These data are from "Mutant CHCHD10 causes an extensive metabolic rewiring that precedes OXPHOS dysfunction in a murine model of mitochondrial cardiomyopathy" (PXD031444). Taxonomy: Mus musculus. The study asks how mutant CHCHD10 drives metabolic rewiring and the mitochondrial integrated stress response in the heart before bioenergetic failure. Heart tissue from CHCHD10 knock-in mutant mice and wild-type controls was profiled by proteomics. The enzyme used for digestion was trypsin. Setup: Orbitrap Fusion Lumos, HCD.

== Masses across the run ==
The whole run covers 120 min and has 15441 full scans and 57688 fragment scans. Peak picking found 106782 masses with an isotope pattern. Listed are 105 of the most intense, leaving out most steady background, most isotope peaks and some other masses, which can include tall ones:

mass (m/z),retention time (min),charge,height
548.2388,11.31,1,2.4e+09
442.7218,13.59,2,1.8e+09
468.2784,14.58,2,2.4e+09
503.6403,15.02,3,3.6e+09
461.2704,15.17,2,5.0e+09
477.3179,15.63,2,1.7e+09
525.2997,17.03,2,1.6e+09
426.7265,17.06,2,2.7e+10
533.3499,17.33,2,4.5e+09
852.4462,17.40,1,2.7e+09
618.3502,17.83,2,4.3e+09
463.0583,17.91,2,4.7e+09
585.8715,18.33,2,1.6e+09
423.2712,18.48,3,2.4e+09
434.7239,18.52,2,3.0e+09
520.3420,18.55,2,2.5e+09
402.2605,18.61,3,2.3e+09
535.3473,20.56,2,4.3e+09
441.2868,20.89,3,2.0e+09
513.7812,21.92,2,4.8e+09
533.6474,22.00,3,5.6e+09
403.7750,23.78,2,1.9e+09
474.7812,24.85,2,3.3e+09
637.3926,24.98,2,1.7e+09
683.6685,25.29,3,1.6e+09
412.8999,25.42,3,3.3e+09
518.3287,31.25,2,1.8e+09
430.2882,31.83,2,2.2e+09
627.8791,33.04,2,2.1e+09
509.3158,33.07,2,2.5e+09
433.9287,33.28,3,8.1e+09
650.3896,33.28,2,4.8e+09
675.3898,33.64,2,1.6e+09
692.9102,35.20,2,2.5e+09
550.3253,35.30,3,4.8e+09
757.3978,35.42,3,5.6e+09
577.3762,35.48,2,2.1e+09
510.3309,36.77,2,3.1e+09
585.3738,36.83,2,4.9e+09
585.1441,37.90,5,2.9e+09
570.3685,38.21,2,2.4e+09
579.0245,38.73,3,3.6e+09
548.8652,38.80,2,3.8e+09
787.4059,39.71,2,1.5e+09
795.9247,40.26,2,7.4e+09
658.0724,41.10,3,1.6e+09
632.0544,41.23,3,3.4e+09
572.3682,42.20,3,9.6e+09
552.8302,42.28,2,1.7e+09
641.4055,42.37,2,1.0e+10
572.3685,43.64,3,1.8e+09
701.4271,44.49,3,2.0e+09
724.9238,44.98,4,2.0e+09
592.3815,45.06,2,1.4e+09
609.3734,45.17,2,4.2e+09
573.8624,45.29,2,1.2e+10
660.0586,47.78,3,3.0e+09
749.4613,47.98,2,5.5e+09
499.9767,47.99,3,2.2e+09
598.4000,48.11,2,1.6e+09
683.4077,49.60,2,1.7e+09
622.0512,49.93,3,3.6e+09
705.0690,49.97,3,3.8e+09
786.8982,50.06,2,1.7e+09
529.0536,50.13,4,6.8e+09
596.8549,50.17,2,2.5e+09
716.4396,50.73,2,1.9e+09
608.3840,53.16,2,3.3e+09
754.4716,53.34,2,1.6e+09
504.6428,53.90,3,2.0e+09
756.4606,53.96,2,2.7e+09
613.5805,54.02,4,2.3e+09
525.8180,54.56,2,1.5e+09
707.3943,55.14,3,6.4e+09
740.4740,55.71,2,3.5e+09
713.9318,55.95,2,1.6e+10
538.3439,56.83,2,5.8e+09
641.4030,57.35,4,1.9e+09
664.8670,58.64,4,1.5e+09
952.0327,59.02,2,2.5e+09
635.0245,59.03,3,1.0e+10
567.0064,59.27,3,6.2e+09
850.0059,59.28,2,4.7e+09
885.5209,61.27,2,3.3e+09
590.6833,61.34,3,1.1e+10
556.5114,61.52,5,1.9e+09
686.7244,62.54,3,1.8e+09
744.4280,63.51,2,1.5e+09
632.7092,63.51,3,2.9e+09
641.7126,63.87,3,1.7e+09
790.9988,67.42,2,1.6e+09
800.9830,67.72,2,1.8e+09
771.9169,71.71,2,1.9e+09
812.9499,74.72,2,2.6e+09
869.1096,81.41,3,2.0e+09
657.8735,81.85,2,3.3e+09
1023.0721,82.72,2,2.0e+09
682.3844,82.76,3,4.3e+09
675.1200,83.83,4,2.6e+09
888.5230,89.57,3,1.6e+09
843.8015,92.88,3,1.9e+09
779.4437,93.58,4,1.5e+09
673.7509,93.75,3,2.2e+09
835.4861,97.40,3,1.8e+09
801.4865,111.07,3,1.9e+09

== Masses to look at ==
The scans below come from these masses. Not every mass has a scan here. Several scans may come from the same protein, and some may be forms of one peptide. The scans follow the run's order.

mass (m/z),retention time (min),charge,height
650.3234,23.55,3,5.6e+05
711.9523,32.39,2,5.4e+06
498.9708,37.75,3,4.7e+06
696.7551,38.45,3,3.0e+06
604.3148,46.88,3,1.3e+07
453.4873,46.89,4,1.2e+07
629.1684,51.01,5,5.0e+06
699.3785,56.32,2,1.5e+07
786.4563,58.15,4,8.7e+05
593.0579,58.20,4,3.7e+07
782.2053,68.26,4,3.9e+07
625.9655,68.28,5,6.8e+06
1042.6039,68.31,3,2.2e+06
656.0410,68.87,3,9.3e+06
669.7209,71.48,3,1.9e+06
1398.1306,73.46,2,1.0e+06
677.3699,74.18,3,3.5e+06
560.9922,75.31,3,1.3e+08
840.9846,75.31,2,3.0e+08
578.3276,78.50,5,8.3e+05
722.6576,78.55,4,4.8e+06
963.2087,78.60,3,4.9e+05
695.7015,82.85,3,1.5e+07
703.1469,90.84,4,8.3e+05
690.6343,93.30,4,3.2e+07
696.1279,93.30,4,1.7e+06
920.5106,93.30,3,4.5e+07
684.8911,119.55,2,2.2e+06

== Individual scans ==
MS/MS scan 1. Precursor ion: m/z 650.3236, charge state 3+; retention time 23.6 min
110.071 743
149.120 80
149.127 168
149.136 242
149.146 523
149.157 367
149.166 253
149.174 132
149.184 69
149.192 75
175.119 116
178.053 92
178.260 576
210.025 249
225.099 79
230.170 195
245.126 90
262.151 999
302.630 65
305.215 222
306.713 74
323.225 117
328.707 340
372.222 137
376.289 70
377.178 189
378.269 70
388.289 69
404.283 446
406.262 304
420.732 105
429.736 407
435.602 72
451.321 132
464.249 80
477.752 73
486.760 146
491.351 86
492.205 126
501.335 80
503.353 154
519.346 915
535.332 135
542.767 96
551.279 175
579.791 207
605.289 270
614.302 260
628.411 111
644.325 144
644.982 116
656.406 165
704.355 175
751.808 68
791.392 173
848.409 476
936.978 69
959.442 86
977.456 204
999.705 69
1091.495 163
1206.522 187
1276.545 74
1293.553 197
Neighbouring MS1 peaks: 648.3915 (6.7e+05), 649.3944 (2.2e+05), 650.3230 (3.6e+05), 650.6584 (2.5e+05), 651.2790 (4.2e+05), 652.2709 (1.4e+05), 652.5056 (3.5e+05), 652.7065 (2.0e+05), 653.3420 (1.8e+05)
Matched peaks:
  110.071 immonium H
  175.119 y1
  225.099 int(HS)
  245.126 y2-NH3
  262.151 y2
  305.215 intact tag
  328.707 b3++
  372.222 b4++
  377.178 y3
  378.269 a1
  406.262 b1
  420.732 b5-H2O++
  429.736 b5++
  477.752 b6-H2O++
  486.760 b6++
  491.351 a2
  492.205 y4
  501.335 b2-H2O
  519.346 b2
  542.767 b7-NH3++
  551.279 b7++
  579.791 b8++
  605.289 y5
  614.302 b9-H2O++
  628.411 a3
  644.325 precursor-H2O+++
  656.406 b3
  704.355 y6
  791.392 y7
  848.409 y8
  959.442 y9-H2O
  977.456 y9
  1091.495 y10
  1206.522 y11
  1293.553 y12
ID: (tmtpro)-TLHSDNEGSVIDDSR
ID confidence: 0.99
Protein: AH receptor-interacting protein (Aip, O08915)

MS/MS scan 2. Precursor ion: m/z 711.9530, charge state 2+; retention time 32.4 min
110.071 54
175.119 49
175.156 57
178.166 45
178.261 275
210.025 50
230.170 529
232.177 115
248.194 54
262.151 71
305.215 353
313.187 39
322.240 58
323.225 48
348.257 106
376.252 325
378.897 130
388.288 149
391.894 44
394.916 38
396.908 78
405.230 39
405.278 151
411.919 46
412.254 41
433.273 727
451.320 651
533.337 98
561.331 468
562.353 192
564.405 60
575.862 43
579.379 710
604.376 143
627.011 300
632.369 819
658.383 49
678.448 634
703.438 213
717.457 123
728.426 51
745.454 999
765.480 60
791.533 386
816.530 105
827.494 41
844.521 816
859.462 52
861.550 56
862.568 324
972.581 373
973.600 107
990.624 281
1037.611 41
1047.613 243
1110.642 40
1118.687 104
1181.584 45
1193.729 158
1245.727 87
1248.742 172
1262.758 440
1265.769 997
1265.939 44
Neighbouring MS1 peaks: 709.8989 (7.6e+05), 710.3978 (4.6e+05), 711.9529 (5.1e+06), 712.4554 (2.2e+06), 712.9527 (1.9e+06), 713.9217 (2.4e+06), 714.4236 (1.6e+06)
Matched peaks:
  305.215 intact tag
  313.187 int(QAL)
  405.278 a1
  412.254 int(QALV)
  433.273 b1
  451.320 y1
  533.337 a2
  561.331 b2
  562.353 y2-NH3
  579.379 y2
  604.376 a3
  632.369 b3
  678.448 y3
  703.438 precursor-NH3++
  717.457 a4
  728.426 b4-NH3
  745.454 b4
  791.533 y4
  816.530 a5
  827.494 b5-NH3
  844.521 b5
  862.568 y5
  972.581 b6
  973.600 y6-NH3
  990.624 y6
ID: (tmtpro)-QQALVQK(tmtpro)
ID confidence: 0.99
Protein: ATP synthase peripheral stalk subunit b, mitochondrial (Atp5pb, Q9CQQ7)

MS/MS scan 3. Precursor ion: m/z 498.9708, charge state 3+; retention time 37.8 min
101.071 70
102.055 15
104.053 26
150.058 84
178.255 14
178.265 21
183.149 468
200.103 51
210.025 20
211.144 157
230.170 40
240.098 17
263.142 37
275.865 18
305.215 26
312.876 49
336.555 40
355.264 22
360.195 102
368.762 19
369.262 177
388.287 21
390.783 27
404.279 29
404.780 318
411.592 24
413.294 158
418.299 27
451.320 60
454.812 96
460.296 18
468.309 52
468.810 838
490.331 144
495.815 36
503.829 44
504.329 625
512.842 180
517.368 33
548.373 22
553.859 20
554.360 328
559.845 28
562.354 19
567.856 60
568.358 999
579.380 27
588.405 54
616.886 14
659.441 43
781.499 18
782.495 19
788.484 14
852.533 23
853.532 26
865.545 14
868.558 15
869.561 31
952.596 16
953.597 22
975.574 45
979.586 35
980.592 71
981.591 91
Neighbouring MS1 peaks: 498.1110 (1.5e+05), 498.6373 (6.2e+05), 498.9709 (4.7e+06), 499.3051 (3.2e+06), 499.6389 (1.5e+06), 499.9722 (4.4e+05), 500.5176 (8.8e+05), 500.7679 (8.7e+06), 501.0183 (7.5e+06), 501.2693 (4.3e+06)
Matched peaks:
  101.071 immonium Q
  104.053 immonium M
  150.058 y1
  183.149 int(PI-CO)
  200.103 int(AQ)
  211.144 int(PI)
  263.142 y2
  305.215 intact tag
  360.195 y3
  369.262 b1++
  404.780 b2++
  460.296 b3-NH3++
  468.810 b3++
  495.815 b4-NH3++
  504.329 b4++
  559.845 b5-NH3++
  568.358 b5++
  616.886 b6++
ID: (tmtpro)-K(tmtpro)AQAQPIM
ID confidence: 0.99
Protein: ATP synthase peripheral stalk subunit b, mitochondrial (Atp5pb, Q9CQQ7)

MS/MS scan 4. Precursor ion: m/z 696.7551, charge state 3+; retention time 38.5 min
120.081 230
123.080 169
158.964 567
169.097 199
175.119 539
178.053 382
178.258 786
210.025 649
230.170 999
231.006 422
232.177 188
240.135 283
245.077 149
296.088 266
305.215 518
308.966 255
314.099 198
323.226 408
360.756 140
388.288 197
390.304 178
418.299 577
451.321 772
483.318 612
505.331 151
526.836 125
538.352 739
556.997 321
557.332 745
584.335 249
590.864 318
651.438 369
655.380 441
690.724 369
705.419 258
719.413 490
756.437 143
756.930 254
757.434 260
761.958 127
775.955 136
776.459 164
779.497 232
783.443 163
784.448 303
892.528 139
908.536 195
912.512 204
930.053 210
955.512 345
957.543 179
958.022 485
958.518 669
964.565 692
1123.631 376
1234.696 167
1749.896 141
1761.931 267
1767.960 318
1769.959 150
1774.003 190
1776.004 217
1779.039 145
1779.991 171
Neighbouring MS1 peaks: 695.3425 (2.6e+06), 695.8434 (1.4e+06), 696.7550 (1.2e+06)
Matched peaks:
  305.215 intact tag
  390.304 a1
  418.299 b1
  451.321 y1
  483.318 b3++
  526.836 b4++
  538.352 y2
  590.864 b5++
  651.438 y3
  655.380 b6++
  719.413 b7++
  775.955 b8++
  776.459 b8++ isotope
  779.497 y4
  908.536 y5
  1123.631 y7
ID: (tmtpro)-LK(tmtpro)DSQEQLSK(tmtpro)
ID confidence: 0.99
Protein: Rho-associated protein kinase 2 (Rock2, P70336)

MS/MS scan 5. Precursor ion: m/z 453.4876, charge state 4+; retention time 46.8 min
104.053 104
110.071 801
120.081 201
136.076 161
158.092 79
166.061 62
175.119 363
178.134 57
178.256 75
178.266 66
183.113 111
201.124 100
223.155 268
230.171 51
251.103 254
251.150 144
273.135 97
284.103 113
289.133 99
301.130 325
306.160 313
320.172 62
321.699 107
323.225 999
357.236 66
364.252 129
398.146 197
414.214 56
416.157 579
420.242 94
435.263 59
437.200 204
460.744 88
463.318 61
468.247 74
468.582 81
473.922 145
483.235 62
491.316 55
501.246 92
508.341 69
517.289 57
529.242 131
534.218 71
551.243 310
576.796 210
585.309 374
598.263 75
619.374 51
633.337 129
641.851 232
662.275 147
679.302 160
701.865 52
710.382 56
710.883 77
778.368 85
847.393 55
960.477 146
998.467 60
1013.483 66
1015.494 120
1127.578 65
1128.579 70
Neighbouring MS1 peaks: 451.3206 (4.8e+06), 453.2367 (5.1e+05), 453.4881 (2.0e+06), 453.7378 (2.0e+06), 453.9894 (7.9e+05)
Matched peaks:
  104.053 immonium M
  110.071 immonium H
  136.076 immonium Y
  158.092 y1-NH3
  175.119 y1
  289.133 y2-NH3
  306.160 y2
  414.214 int(YHI)
  416.157 int(DYH)
  437.200 y3
  501.246 int(YHIS)
  517.289 b6++
  529.242 int(DYHI)
  534.218 y4-NH3
  551.243 y4
  662.275 y5-NH3
  679.302 y5
  778.368 y6
  847.393 y7-H2O
  960.477 y8-H2O
ID: (tmtpro)-LDYHISVQNMMR
ID confidence: 0.99
Protein: ATP synthase peripheral stalk subunit b, mitochondrial (Atp5pb, Q9CQQ7)

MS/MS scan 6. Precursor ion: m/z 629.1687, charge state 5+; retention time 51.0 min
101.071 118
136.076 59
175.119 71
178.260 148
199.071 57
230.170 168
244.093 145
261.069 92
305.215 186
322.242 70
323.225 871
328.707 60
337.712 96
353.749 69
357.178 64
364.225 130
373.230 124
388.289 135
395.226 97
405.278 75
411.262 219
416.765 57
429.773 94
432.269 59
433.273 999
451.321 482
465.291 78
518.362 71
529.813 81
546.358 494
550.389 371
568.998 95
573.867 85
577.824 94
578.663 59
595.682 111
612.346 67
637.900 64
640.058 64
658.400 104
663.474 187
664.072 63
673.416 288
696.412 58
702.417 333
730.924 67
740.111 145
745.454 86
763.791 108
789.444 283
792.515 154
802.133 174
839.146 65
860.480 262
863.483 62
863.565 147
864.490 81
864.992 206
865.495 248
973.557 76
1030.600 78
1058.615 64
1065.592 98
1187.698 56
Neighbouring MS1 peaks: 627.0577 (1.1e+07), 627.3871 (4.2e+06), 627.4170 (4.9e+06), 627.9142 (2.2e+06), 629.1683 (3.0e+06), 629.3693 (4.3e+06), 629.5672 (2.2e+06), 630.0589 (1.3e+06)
Matched peaks:
  101.071 immonium Q
  175.119 y1
  305.215 intact tag
  357.178 int(IQD)
  405.278 a1
  433.273 b1
  518.362 a2
  546.358 b2
  573.867 y7++
  637.900 y8++
  673.416 y9++
  789.444 b4
  860.480 b5
  973.557 b6
ID: (tmtpro)-QIQDAIDM(ox)EK(tmtpro)AQQALVQK(tmtpro)R
ID confidence: 0.90
Protein: ATP synthase peripheral stalk subunit b, mitochondrial (Atp5pb, Q9CQQ7)

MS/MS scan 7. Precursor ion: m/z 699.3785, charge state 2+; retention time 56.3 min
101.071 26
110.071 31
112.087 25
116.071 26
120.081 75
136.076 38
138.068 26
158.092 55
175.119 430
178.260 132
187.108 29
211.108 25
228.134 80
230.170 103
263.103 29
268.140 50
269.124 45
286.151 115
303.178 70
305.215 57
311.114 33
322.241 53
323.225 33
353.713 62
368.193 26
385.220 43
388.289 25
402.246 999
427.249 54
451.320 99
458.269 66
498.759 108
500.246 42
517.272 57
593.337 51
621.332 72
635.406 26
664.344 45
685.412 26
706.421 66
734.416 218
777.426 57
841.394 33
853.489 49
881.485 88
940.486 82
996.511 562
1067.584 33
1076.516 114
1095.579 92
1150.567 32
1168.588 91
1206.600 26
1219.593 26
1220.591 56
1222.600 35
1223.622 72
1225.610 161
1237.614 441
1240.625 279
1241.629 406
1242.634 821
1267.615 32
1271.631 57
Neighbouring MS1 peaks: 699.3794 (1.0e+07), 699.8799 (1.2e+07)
Matched peaks:
  101.071 immonium Q
  110.071 immonium H
  112.087 immonium R-NH3
  120.081 immonium F
  136.076 immonium Y
  158.092 y1-NH3
  175.119 y1
  228.134 int(VQ)
  263.103 int(FD)
  286.151 y2-NH3
  303.178 y2
  305.215 intact tag
  385.220 y3-NH3
  402.246 y3
  458.269 b1
  498.759 b5++
  500.246 y4-NH3
  517.272 y4
  593.337 a2
  621.332 b2
  664.344 y5
  706.421 a3
  734.416 b3
  777.426 y6
  853.489 a4
  881.485 b4
  940.486 y7
  996.511 b5
  1067.584 a6
  1095.579 b6
ID: (tmtpro)-H(ox)YLFDVQR
ID confidence: 0.90
Protein: ATP synthase peripheral stalk subunit b, mitochondrial (Atp5pb, Q9CQQ7)

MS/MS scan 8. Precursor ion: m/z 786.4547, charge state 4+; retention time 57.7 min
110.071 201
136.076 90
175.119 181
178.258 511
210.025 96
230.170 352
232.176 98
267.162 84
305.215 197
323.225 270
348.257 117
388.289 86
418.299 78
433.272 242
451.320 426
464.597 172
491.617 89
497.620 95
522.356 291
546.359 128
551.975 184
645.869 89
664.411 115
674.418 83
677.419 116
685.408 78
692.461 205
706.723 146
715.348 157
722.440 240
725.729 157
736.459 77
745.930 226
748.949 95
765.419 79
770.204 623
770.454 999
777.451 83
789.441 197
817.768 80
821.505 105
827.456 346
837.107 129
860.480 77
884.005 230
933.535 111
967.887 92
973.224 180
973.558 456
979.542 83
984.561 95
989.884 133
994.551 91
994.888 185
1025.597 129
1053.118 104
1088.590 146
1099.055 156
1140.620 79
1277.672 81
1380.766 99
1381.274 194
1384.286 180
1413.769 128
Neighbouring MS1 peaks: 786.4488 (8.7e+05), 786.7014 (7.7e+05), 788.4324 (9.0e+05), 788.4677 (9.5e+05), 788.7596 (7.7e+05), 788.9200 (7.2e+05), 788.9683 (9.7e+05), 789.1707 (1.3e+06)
Matched peaks:
  175.119 y1
  305.215 intact tag
  433.272 b1
  546.359 b2
  674.418 b3
  685.408 y12+++
  770.204 precursor-CH4SO++++
  770.454 precursor-CH4SO++++ isotope
  789.441 b4
  860.480 b5
  973.558 b6
  989.884 b18+++
  1088.590 b7
ID: (tmtpro)-QIQDAIDM(ox)EK(tmtpro)AQQALVQK(tmtpro)R isolated at M+1
ID confidence: 0.70
Alternative assignments: something unlisted (0.30)
Protein: ATP synthase peripheral stalk subunit b, mitochondrial (Atp5pb, Q9CQQ7), if the peptide is right

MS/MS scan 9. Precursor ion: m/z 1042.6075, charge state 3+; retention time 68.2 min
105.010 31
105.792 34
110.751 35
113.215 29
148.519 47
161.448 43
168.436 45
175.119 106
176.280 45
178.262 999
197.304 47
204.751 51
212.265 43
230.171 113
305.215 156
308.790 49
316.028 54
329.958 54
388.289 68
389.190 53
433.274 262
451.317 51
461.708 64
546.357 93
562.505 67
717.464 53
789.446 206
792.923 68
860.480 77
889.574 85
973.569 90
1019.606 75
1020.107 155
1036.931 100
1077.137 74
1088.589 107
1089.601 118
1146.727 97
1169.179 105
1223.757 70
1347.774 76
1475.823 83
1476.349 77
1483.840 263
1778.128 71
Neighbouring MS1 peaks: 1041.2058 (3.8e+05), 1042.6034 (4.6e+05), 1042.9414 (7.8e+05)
Compared with scan 6, the neutral mass is about 16.01 Da lighter. The peaks in common include scan 6's b1, b2, b4, b5, b6 and y1.
Matched peaks:
  175.119 y1
  305.215 intact tag
  433.274 b1
  546.357 b2
  789.446 b4
  860.480 b5
  889.574 y10++
  973.569 b6
  1019.606 y12++
  1020.107 y12++ isotope
  1036.931 precursor-NH3+++
  1077.137 y13++
  1088.589 b7
  1089.601 b7 isotope
  1146.727 y7
  1169.179 y15++
  1476.349 b18++
  1778.128 y10
ID: (tmtpro)-QIQDAIDMEK(tmtpro)AQQALVQK(tmtpro)R
ID confidence: 0.99
Protein: ATP synthase peripheral stalk subunit b, mitochondrial (Atp5pb, Q9CQQ7)

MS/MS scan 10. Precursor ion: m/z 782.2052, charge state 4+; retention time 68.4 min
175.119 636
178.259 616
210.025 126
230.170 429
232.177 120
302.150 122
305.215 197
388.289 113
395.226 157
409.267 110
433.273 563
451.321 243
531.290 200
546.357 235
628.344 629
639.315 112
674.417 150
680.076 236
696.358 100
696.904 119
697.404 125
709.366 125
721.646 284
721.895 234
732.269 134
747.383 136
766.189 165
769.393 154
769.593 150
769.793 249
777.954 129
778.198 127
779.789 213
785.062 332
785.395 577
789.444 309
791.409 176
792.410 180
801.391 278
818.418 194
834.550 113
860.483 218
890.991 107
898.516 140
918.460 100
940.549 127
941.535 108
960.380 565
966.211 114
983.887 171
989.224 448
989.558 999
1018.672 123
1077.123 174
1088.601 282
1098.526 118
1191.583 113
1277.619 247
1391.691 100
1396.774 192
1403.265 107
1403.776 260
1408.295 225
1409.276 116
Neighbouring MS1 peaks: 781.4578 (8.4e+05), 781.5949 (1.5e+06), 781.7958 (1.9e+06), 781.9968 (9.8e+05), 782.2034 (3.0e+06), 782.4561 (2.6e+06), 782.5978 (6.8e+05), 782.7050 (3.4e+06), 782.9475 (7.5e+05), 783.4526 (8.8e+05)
Same neutral mass as scan 9, at another charge and at about the same time. Shared peaks include scan 9's b1, b2, b4, b5, b7, y1 and y13++.
Matched peaks:
  175.119 y1
  305.215 intact tag
  409.267 y4-NH3++
  433.273 b1
  546.357 b2
  674.417 b3
  680.076 y12+++
  777.954 precursor-NH3++++
  779.789 y15+++
  789.444 b4
  834.550 y4
  860.483 b5
  890.991 b10++
  898.516 y18+++
  1018.672 y6
  1077.123 y13++
  1088.601 b7
ID: (tmtpro)-QIQDAIDMEK(tmtpro)AQQALVQK(tmtpro)R
ID confidence: 0.99
Protein: ATP synthase peripheral stalk subunit b, mitochondrial (Atp5pb, Q9CQQ7)

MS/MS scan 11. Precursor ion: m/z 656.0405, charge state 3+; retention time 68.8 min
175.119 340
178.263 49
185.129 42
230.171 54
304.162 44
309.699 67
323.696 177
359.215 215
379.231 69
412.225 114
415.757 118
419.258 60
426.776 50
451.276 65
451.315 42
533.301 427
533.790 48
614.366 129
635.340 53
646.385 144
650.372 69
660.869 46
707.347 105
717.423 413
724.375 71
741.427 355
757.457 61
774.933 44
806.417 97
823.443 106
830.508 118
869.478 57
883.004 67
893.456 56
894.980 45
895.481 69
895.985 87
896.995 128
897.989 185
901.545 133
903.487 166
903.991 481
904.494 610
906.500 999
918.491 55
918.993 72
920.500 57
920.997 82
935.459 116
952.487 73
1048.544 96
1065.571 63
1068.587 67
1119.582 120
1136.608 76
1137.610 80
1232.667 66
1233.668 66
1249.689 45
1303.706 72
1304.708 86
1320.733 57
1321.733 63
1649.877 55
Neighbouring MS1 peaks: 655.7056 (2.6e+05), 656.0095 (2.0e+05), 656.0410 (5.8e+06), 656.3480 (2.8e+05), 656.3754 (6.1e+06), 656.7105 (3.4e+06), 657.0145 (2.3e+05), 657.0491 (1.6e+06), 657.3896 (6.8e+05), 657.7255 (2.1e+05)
Matched peaks:
  175.119 y1
  304.162 y2
  412.225 y6++
  419.258 b1
  533.301 b2
  646.385 b3
  660.869 y11++
  707.347 y5-NH3
  717.423 b4
  724.375 y5
  806.417 y6-NH3
  823.443 y6
  830.508 b5
  901.545 b6
  935.459 y7-NH3
  952.487 y7
  1048.544 y8-NH3
  1065.571 y8
  1119.582 y9-NH3
  1136.608 y9
  1137.610 y9 isotope
  1232.667 y10-NH3
  1233.668 y10-NH3 isotope
  1249.689 y10
  1303.706 y11-NH3
  1304.708 y11-NH3 isotope
  1320.733 y11
  1321.733 y11 isotope
ID: (tmtpro)-NNIALALEVTYRER
ID confidence: 0.99
Protein: ATP synthase peripheral stalk subunit b, mitochondrial (Atp5pb, Q9CQQ7)

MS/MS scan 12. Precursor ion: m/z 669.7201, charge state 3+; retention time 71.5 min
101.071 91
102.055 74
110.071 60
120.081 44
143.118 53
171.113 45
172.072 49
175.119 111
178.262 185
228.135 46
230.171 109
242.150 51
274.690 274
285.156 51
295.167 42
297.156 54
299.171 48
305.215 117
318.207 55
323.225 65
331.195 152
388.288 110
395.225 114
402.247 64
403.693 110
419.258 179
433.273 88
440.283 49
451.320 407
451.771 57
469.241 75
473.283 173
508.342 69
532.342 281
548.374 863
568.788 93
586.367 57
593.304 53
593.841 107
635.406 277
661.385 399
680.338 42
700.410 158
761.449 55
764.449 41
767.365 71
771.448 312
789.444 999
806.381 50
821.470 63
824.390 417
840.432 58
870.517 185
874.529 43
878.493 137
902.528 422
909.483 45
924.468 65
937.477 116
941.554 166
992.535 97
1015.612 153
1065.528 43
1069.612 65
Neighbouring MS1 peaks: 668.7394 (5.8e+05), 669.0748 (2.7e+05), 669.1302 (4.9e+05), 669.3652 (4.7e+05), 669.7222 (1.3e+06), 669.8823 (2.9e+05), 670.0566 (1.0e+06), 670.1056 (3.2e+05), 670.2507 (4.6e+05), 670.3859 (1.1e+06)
Matched peaks:
  101.071 immonium Q
  102.055 immonium E
  172.072 int(NG)
  228.135 int(LN)
  242.150 int(QI)
  274.690 y2++
  285.156 int(LNG)
  305.215 intact tag
  318.207 y3++
  419.258 b1
  451.320 y1
  532.342 b2
  548.374 y2
  635.406 y3
  661.385 b3
  761.449 a4
  764.449 y4
  789.444 b4
  821.470 y5
  874.529 a5
  878.493 y6
  902.528 b5
  992.535 y7
  1015.612 b6
ID: (tmtpro)-NLEQILNGGESPK(tmtpro)
ID confidence: 0.99
Protein: Striatin-3 (Strn3, Q9ERG2)
Apparently also in the isolation window: (tmtpro)-QC(cam)SSGLQAVANIAGGIR, charge 3, m/z 669.36; its peaks: y1 175.119, y4 402.247, y5 473.283, y6 586.367, b2 593.304, b3 680.338, y7 700.410, b4 767.365, y8 771.448, b5 824.390, y9 870.517, b6 937.477, y10 941.554, b7 1065.528, y11 1069.612

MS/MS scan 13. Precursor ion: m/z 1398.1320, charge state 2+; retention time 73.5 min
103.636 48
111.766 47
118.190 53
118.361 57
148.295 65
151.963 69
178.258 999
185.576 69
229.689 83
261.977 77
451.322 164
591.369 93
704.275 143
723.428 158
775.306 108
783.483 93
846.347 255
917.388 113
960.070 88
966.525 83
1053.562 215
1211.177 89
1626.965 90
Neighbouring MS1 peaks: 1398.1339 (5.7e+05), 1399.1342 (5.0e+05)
Matched peaks: no ion series assigned
ID: unknown

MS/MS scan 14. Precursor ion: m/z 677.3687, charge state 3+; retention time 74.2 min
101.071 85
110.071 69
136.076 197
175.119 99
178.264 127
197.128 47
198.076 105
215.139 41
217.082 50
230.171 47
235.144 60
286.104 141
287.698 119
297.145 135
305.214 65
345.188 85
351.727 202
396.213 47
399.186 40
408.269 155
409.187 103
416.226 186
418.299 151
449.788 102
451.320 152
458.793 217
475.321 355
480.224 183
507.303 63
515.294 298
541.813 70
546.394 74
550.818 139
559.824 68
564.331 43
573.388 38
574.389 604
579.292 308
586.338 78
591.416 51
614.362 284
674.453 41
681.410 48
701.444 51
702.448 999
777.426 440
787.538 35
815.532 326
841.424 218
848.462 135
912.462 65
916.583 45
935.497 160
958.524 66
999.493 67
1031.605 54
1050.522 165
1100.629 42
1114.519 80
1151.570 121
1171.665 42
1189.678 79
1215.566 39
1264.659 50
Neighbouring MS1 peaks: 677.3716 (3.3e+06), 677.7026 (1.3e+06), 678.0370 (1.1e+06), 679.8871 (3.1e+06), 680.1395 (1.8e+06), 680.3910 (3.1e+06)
Matched peaks:
  101.071 immonium Q
  136.076 immonium Y
  175.119 y1
  197.128 int(LT-H2O)
  215.139 int(LT)
  217.082 int(TD)
  305.214 intact tag
  345.188 y3-CH4SO
  409.187 y3
  416.226 y4-CH4SO
  418.299 b1
  475.321 b2
  480.224 y4
  515.294 y5-CH4SO
  546.394 a3
  574.389 b3
  579.292 y5
  614.362 y6-CH4SO
  674.453 a4
  702.448 b4
  777.426 y7-CH4SO
  787.538 a5
  815.532 b5
  841.424 y7
  848.462 y8-CH4SO
  912.462 y8
  916.583 b6
  935.497 y9-CH4SO
  999.493 y9
  1031.605 b7
  1050.522 y10-CH4SO
  1100.629 b8-H2O
  1114.519 y10
  1151.570 y11-CH4SO
  1171.665 b9-H2O
  1189.678 b9
  1215.566 y11
  1264.659 y12-CH4SO
ID: (tmtpro)-IGVQLTDSAYVVASM(ox)R
ID confidence: 0.99
Protein: Phosphoenolpyruvate carboxykinase [GTP], mitochondrial (Pck2, Q8BH04)

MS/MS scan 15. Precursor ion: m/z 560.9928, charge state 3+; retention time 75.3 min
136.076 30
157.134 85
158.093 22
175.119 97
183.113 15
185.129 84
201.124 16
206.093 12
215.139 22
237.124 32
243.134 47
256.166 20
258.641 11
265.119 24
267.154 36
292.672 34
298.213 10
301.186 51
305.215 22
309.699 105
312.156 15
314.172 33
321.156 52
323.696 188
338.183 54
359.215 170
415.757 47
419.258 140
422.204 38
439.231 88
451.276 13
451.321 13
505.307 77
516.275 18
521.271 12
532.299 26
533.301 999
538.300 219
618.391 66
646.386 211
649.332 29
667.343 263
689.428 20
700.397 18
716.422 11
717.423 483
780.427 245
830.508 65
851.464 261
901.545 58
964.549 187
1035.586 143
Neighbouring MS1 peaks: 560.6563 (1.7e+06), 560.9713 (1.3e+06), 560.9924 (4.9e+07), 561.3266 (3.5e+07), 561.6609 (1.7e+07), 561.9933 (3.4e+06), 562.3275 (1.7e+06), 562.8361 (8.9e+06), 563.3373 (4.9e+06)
Relative to scan 11, this peptide measures about 285.14 Da lighter. Recurring here: scan 11's b1, b2, b3, b4, b5, b6 and y1. Shifted by that mass: that scan's y5 to 439.231 (y3 here), y6 to 538.300 (y4 here), y7 to 667.343 (y5 here), y8 to 780.427 (y6 here), y9 to 851.464 (y7 here).
Matched peaks:
  136.076 immonium Y
  157.134 int(IA-CO)
  158.093 y1-NH3
  175.119 y1
  183.113 int(VT-H2O)
  185.129 int(IA)
  201.124 int(VT)
  215.139 int(LE-CO)
  237.124 int(TY-CO)
  243.134 int(LE)
  256.166 int(ALA)
  265.119 int(TY)
  298.213 int(IAL)
  305.215 intact tag
  314.172 int(ALE)
  321.156 y2-NH3
  338.183 y2
  419.258 b1
  422.204 y3-NH3
  439.231 y3
  505.307 a2
  516.275 b2-NH3
  521.271 y4-NH3
  533.301 b2
  538.300 y4
  618.391 a3
  646.386 b3
  649.332 y5-H2O
  667.343 y5
  689.428 a4
  700.397 b4-NH3
  717.423 b4
  780.427 y6
  830.508 b5
  851.464 y7
  901.545 b6
  964.549 y8
  1035.586 y9
ID: (tmtpro)-NNIALALEVTYR
ID confidence: 0.99
Protein: ATP synthase peripheral stalk subunit b, mitochondrial (Atp5pb, Q9CQQ7)

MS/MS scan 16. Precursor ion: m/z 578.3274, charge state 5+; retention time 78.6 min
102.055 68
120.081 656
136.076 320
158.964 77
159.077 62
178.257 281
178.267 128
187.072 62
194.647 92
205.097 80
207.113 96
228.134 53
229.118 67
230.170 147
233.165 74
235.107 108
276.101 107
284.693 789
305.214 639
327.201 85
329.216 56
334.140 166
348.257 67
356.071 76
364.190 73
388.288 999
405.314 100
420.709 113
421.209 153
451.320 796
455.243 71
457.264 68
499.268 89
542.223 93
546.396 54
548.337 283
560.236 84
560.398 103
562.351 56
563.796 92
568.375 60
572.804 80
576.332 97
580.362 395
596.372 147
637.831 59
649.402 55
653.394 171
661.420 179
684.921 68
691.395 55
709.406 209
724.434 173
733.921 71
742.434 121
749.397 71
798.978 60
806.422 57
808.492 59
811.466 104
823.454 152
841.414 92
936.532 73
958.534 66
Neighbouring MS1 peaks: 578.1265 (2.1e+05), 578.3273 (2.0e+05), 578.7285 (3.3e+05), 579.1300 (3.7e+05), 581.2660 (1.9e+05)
Matched peaks:
  102.055 immonium E
  120.081 immonium F
  136.076 immonium Y
  159.077 int(AS)
  187.072 int(GE)
  205.097 int(FG)
  207.113 int(SF-CO)
  228.134 int(LN)
  229.118 int(ID)
  235.107 int(SF)
  305.214 intact tag
  327.201 b3++
  334.140 int(FGE)
  405.314 a1
  451.320 y1
  546.396 int(K(tmtpro)L)
  548.337 int(DK(tmtpro))
  562.351 y2-H2O
  563.796 b8-H2O++
  568.375 a2
  572.804 b8++
  580.362 y2
  596.372 b2
  653.394 b3
  661.420 int(IDK(tmtpro))
  684.921 y6++
  691.395 y3-H2O
  709.406 y3
  724.434 b4
  733.921 y7-NH3++
  742.434 y7++
  798.978 y8++
  806.422 y4-NH3
  808.492 int(FIDK(tmtpro))
  811.466 b5
  823.454 y4
  936.532 y5
  958.534 b6
ID: K(tmtpro)YGASFGEFIDK(tmtpro)LNEEK(tmtpro)
ID confidence: 0.90
Alternative assignments: (tmtpro)-KYGASFGEFIDK(tmtpro)LNEEK(tmtpro) (0.10)
The site of the modification is ambiguous.
Protein: ATP synthase peripheral stalk subunit b, mitochondrial (Atp5pb, Q9CQQ7)

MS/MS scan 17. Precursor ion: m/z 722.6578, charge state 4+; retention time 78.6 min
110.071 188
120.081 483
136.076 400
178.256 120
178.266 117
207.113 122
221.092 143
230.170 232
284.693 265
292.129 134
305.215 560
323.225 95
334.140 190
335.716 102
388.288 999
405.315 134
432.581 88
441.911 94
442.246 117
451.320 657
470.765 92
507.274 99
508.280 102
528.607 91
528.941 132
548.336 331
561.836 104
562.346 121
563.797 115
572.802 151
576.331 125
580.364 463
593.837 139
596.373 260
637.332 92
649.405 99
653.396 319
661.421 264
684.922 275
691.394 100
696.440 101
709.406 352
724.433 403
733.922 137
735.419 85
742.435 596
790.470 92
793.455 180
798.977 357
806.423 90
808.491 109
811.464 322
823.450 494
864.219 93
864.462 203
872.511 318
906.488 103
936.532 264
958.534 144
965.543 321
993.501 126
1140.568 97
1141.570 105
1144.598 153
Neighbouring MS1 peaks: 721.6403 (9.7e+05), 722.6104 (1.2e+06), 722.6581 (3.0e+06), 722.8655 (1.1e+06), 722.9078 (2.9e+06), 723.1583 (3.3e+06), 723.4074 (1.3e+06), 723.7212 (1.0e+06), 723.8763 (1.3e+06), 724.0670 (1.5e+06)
Same neutral mass as scan 16, at another charge and at about the same time. Recurring here: scan 16's y1, y2, y3, y4, y5, y6++, y7++ and y8++.
Matched peaks:
  120.081 immonium F
  136.076 immonium Y
  221.092 int(YG)
  292.129 int(YGA)
  305.215 intact tag
  334.140 int(FGE)
  405.315 a1
  451.320 y1
  470.765 b6-H2O++
  508.280 b7++
  548.336 int(DK(tmtpro))
  563.797 b8-H2O++
  572.802 b8++
  580.364 y2
  596.373 b2
  637.332 b9-H2O++
  653.396 b3
  661.421 int(IDK(tmtpro))
  684.922 y6++
  691.394 y3-H2O
  696.440 a4
  709.406 y3
  724.433 b4
  733.922 y7-NH3++
  742.435 y7++
  790.470 y8-NH3++
  793.455 b5-H2O
  798.977 y8++
  806.423 y4-NH3
  808.491 int(FIDK(tmtpro))
  811.464 b5
  823.450 y4
  872.511 y9++
  936.532 y5
  958.534 b6
  965.543 y11++
  1144.598 b8
ID: K(tmtpro)YGASFGEFIDK(tmtpro)LNEEK(tmtpro)
ID confidence: 0.99
Protein: ATP synthase peripheral stalk subunit b, mitochondrial (Atp5pb, Q9CQQ7)

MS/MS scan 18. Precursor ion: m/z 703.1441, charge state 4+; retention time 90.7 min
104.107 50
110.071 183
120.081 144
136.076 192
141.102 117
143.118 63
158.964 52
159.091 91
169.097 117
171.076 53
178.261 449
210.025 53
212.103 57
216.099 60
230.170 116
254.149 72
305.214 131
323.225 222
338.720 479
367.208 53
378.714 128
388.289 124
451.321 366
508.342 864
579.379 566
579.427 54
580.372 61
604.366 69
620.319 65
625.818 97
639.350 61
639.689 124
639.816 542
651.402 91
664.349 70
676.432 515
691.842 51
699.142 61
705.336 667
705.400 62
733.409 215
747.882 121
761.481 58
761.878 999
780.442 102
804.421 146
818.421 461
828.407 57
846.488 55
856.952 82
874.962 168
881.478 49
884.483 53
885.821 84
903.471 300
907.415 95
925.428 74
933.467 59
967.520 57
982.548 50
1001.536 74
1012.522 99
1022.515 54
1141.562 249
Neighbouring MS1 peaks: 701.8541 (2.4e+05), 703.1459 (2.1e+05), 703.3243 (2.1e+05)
Matched peaks:
  110.071 immonium H
  141.102 int(PA-CO)
  159.091 immonium W
  169.097 int(PA)
  212.103 int(NP)
  216.099 int(TN)
  305.214 intact tag
  338.720 y4++
  451.321 y1
  508.342 y2
  579.379 y3
  639.816 b11++
  676.432 y4
  705.336 b12++
  761.878 b13++
  818.421 b14++
  828.407 b7
  874.962 b15++
  903.471 b16++
  1001.536 b18-H2O++
  1012.522 b9
  1141.562 b10
ID: LARDEGWLAEHMLILGITNPAGK(tmtpro)
ID confidence: 0.99
Protein: Phosphoenolpyruvate carboxykinase [GTP], mitochondrial (Pck2, Q8BH04)

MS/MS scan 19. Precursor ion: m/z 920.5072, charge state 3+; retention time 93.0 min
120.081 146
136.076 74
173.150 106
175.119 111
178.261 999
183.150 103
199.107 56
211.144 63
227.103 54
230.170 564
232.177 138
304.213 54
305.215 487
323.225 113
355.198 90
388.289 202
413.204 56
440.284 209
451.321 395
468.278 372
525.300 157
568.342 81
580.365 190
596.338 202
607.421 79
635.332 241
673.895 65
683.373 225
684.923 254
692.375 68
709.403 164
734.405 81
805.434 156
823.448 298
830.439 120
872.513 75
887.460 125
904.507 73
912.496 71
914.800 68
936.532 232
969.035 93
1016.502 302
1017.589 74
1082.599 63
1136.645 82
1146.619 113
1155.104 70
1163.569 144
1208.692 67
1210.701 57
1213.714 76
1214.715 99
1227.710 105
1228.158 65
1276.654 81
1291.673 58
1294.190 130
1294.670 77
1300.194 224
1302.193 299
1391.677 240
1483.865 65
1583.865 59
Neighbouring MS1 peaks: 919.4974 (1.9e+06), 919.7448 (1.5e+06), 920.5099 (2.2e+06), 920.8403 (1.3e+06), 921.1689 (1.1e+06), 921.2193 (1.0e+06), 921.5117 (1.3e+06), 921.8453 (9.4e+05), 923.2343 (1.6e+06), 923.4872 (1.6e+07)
Relative to scan 16, the neutral mass is about 128.10 Da lighter. Recurring here: scan 16's y1, y2, y3, y4, y5 and y6++. Shifted by that mass: that scan's b2 to 468.278 (b1 here), b3 to 525.300 (b2 here), b4 to 596.338 (b3 here), b5 to 683.373 (b4 here), b6 to 830.439 (b5 here).
Matched peaks:
  120.081 immonium F
  136.076 immonium Y
  305.215 intact tag
  440.284 a1
  451.321 y1
  468.278 b1
  525.300 b2
  568.342 a3
  580.365 y2
  596.338 b3
  683.373 b4
  684.923 y6++
  692.375 y3-NH3
  709.403 y3
  805.434 y4-H2O
  823.448 y4
  830.439 b5
  872.513 y9++
  887.460 b6
  912.496 b11++
  936.532 y5
  969.035 b12++
  1016.502 b7
  1082.599 y13++
  1146.619 y15++
  1155.104 b15++
  1163.569 b8
  1276.654 b9
  1391.677 b10
  1483.865 y7
ID: (tmtpro)-YGASFGEFIDK(tmtpro)LNEEK(tmtpro)
ID confidence: 0.99
Protein: ATP synthase peripheral stalk subunit b, mitochondrial (Atp5pb, Q9CQQ7)

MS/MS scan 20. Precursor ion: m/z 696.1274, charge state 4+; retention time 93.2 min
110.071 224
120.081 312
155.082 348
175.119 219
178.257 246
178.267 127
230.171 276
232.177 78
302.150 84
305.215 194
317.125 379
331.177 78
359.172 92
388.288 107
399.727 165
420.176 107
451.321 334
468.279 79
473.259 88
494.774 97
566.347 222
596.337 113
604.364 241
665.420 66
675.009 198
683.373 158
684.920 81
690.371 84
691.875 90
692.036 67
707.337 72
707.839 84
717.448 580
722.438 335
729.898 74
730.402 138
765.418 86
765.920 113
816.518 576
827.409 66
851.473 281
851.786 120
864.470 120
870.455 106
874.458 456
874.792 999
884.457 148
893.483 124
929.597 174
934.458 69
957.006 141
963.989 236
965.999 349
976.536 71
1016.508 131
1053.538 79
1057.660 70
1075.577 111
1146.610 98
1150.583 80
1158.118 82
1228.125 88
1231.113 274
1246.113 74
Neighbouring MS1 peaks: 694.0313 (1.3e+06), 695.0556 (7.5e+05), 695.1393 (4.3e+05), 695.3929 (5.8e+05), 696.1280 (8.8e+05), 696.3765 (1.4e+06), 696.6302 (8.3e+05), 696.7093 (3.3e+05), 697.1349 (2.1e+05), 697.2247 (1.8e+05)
Matched peaks:
  120.081 immonium F
  305.215 intact tag
  451.321 y1
  468.279 b1
  596.337 b3
  683.373 b4
  684.920 y6++
  691.875 precursor-NH3++++
  976.536 y11++
  1016.508 b7
ID: (tmtpro)-YGASFGEFIDK(tmtpro)LNEEK(tmtpro) with a sodium ion in place of a proton (+21.982 Da) (unlocalised)
ID confidence: 0.40
Alternative assignments: something unlisted (0.60)
Protein: ATP synthase peripheral stalk subunit b, mitochondrial (Atp5pb, Q9CQQ7), if the peptide is right

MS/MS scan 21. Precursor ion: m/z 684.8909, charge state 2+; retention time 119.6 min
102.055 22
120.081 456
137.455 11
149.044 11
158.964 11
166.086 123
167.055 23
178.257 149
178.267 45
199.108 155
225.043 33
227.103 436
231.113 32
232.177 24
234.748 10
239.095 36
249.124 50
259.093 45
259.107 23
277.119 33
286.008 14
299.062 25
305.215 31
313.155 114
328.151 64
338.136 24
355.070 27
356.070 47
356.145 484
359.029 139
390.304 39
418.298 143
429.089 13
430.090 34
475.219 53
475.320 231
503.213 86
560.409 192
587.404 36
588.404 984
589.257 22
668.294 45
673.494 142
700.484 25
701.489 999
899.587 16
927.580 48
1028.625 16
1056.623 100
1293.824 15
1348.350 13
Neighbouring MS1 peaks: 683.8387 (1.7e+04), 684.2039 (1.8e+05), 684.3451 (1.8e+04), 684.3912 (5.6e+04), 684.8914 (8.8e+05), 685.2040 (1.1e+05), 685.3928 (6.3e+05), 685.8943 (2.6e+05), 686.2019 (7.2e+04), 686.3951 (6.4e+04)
Matched peaks:
  102.055 immonium E
  120.081 immonium F
  166.086 y1
  199.108 int(PE-CO)
  227.103 int(PE)
  249.124 int(EF-CO)
  259.093 int(EE)
  259.107 int(EF-H2O)
  277.119 int(EF)
  305.215 intact tag
  313.155 y2
  338.136 int(PEE-H2O)
  356.145 int(PEE)
  390.304 a1
  418.298 b1
  475.320 b2
  503.213 int(PEEF)
  560.409 a3
  588.404 b3
  668.294 y5
  673.494 a4
  701.489 b4
  899.587 a6
  927.580 b6
  1028.625 a7
  1056.623 b7
ID: (tmtpro)-LGLIPEEFF
ID confidence: 0.99
Protein: ATP synthase peripheral stalk subunit b, mitochondrial (Atp5pb, Q9CQQ7)

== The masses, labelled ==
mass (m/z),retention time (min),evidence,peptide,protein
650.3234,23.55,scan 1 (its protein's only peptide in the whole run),(tmtpro)-TLHSDNEGSVIDDSR,Aip (rests on one peptide)
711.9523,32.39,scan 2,(tmtpro)-QQALVQK(tmtpro),Atp5pb
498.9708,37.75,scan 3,(tmtpro)-K(tmtpro)AQAQPIM,Atp5pb
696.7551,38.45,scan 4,(tmtpro)-LK(tmtpro)DSQEQLSK(tmtpro),Rock2
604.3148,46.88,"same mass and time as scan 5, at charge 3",(tmtpro)-LDYHISVQNMMR,Atp5pb
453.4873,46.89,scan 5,(tmtpro)-LDYHISVQNMMR,Atp5pb
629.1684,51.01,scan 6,(tmtpro)-QIQDAIDM(ox)EK(tmtpro)AQQALVQK(tmtpro)R,Atp5pb
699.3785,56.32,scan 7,(tmtpro)-H(ox)YLFDVQR,Atp5pb
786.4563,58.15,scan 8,(tmtpro)-QIQDAIDM(ox)EK(tmtpro)AQQALVQK(tmtpro)R isolated at M+1 (uncertain),"Atp5pb, if the peptide is right"
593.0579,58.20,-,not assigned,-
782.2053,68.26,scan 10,(tmtpro)-QIQDAIDMEK(tmtpro)AQQALVQK(tmtpro)R,Atp5pb
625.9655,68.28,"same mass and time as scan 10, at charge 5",(tmtpro)-QIQDAIDMEK(tmtpro)AQQALVQK(tmtpro)R,Atp5pb
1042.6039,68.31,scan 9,(tmtpro)-QIQDAIDMEK(tmtpro)AQQALVQK(tmtpro)R,Atp5pb
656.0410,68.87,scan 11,(tmtpro)-NNIALALEVTYRER,Atp5pb
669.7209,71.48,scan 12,(tmtpro)-NLEQILNGGESPK(tmtpro),Strn3
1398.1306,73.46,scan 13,not assigned,-
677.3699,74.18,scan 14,(tmtpro)-IGVQLTDSAYVVASM(ox)R,Pck2
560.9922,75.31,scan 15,(tmtpro)-NNIALALEVTYR,Atp5pb
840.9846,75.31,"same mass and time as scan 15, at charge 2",(tmtpro)-NNIALALEVTYR,Atp5pb
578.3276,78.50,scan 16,K(tmtpro)YGASFGEFIDK(tmtpro)LNEEK(tmtpro) (site uncertain),Atp5pb
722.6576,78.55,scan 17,K(tmtpro)YGASFGEFIDK(tmtpro)LNEEK(tmtpro),Atp5pb
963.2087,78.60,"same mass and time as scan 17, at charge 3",K(tmtpro)YGASFGEFIDK(tmtpro)LNEEK(tmtpro),Atp5pb
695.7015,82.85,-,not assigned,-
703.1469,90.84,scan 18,LARDEGWLAEHMLILGITNPAGK(tmtpro),Pck2
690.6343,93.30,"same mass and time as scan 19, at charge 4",(tmtpro)-YGASFGEFIDK(tmtpro)LNEEK(tmtpro),Atp5pb
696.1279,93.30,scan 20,"(tmtpro)-YGASFGEFIDK(tmtpro)LNEEK(tmtpro) and a sodium ion in place of a proton (+21.982 Da), position not fixed by the fragments (only a guess)","Atp5pb, if the peptide is right"
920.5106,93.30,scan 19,(tmtpro)-YGASFGEFIDK(tmtpro)LNEEK(tmtpro),Atp5pb
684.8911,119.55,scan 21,(tmtpro)-LGLIPEEFF,Atp5pb

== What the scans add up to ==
- Scans 2, 3, 5, 6, 7, 9, 10, 11, 15, 16, 17, 19 and 21: 10 peptides of ATP synthase peripheral stalk subunit b, mitochondrial (Atp5pb, Q9CQQ7). These scans cover residues 56-64, 115-131, 145-185, 197-208 and 249-256 of its 256 residues. Scans 8 and 20 may belong here too.
- Scans 14 and 18: 2 peptides of Phosphoenolpyruvate carboxykinase [GTP], mitochondrial (Pck2, Q8BH04). These scans cover residues 174-189 and 272-294 of its 640 residues.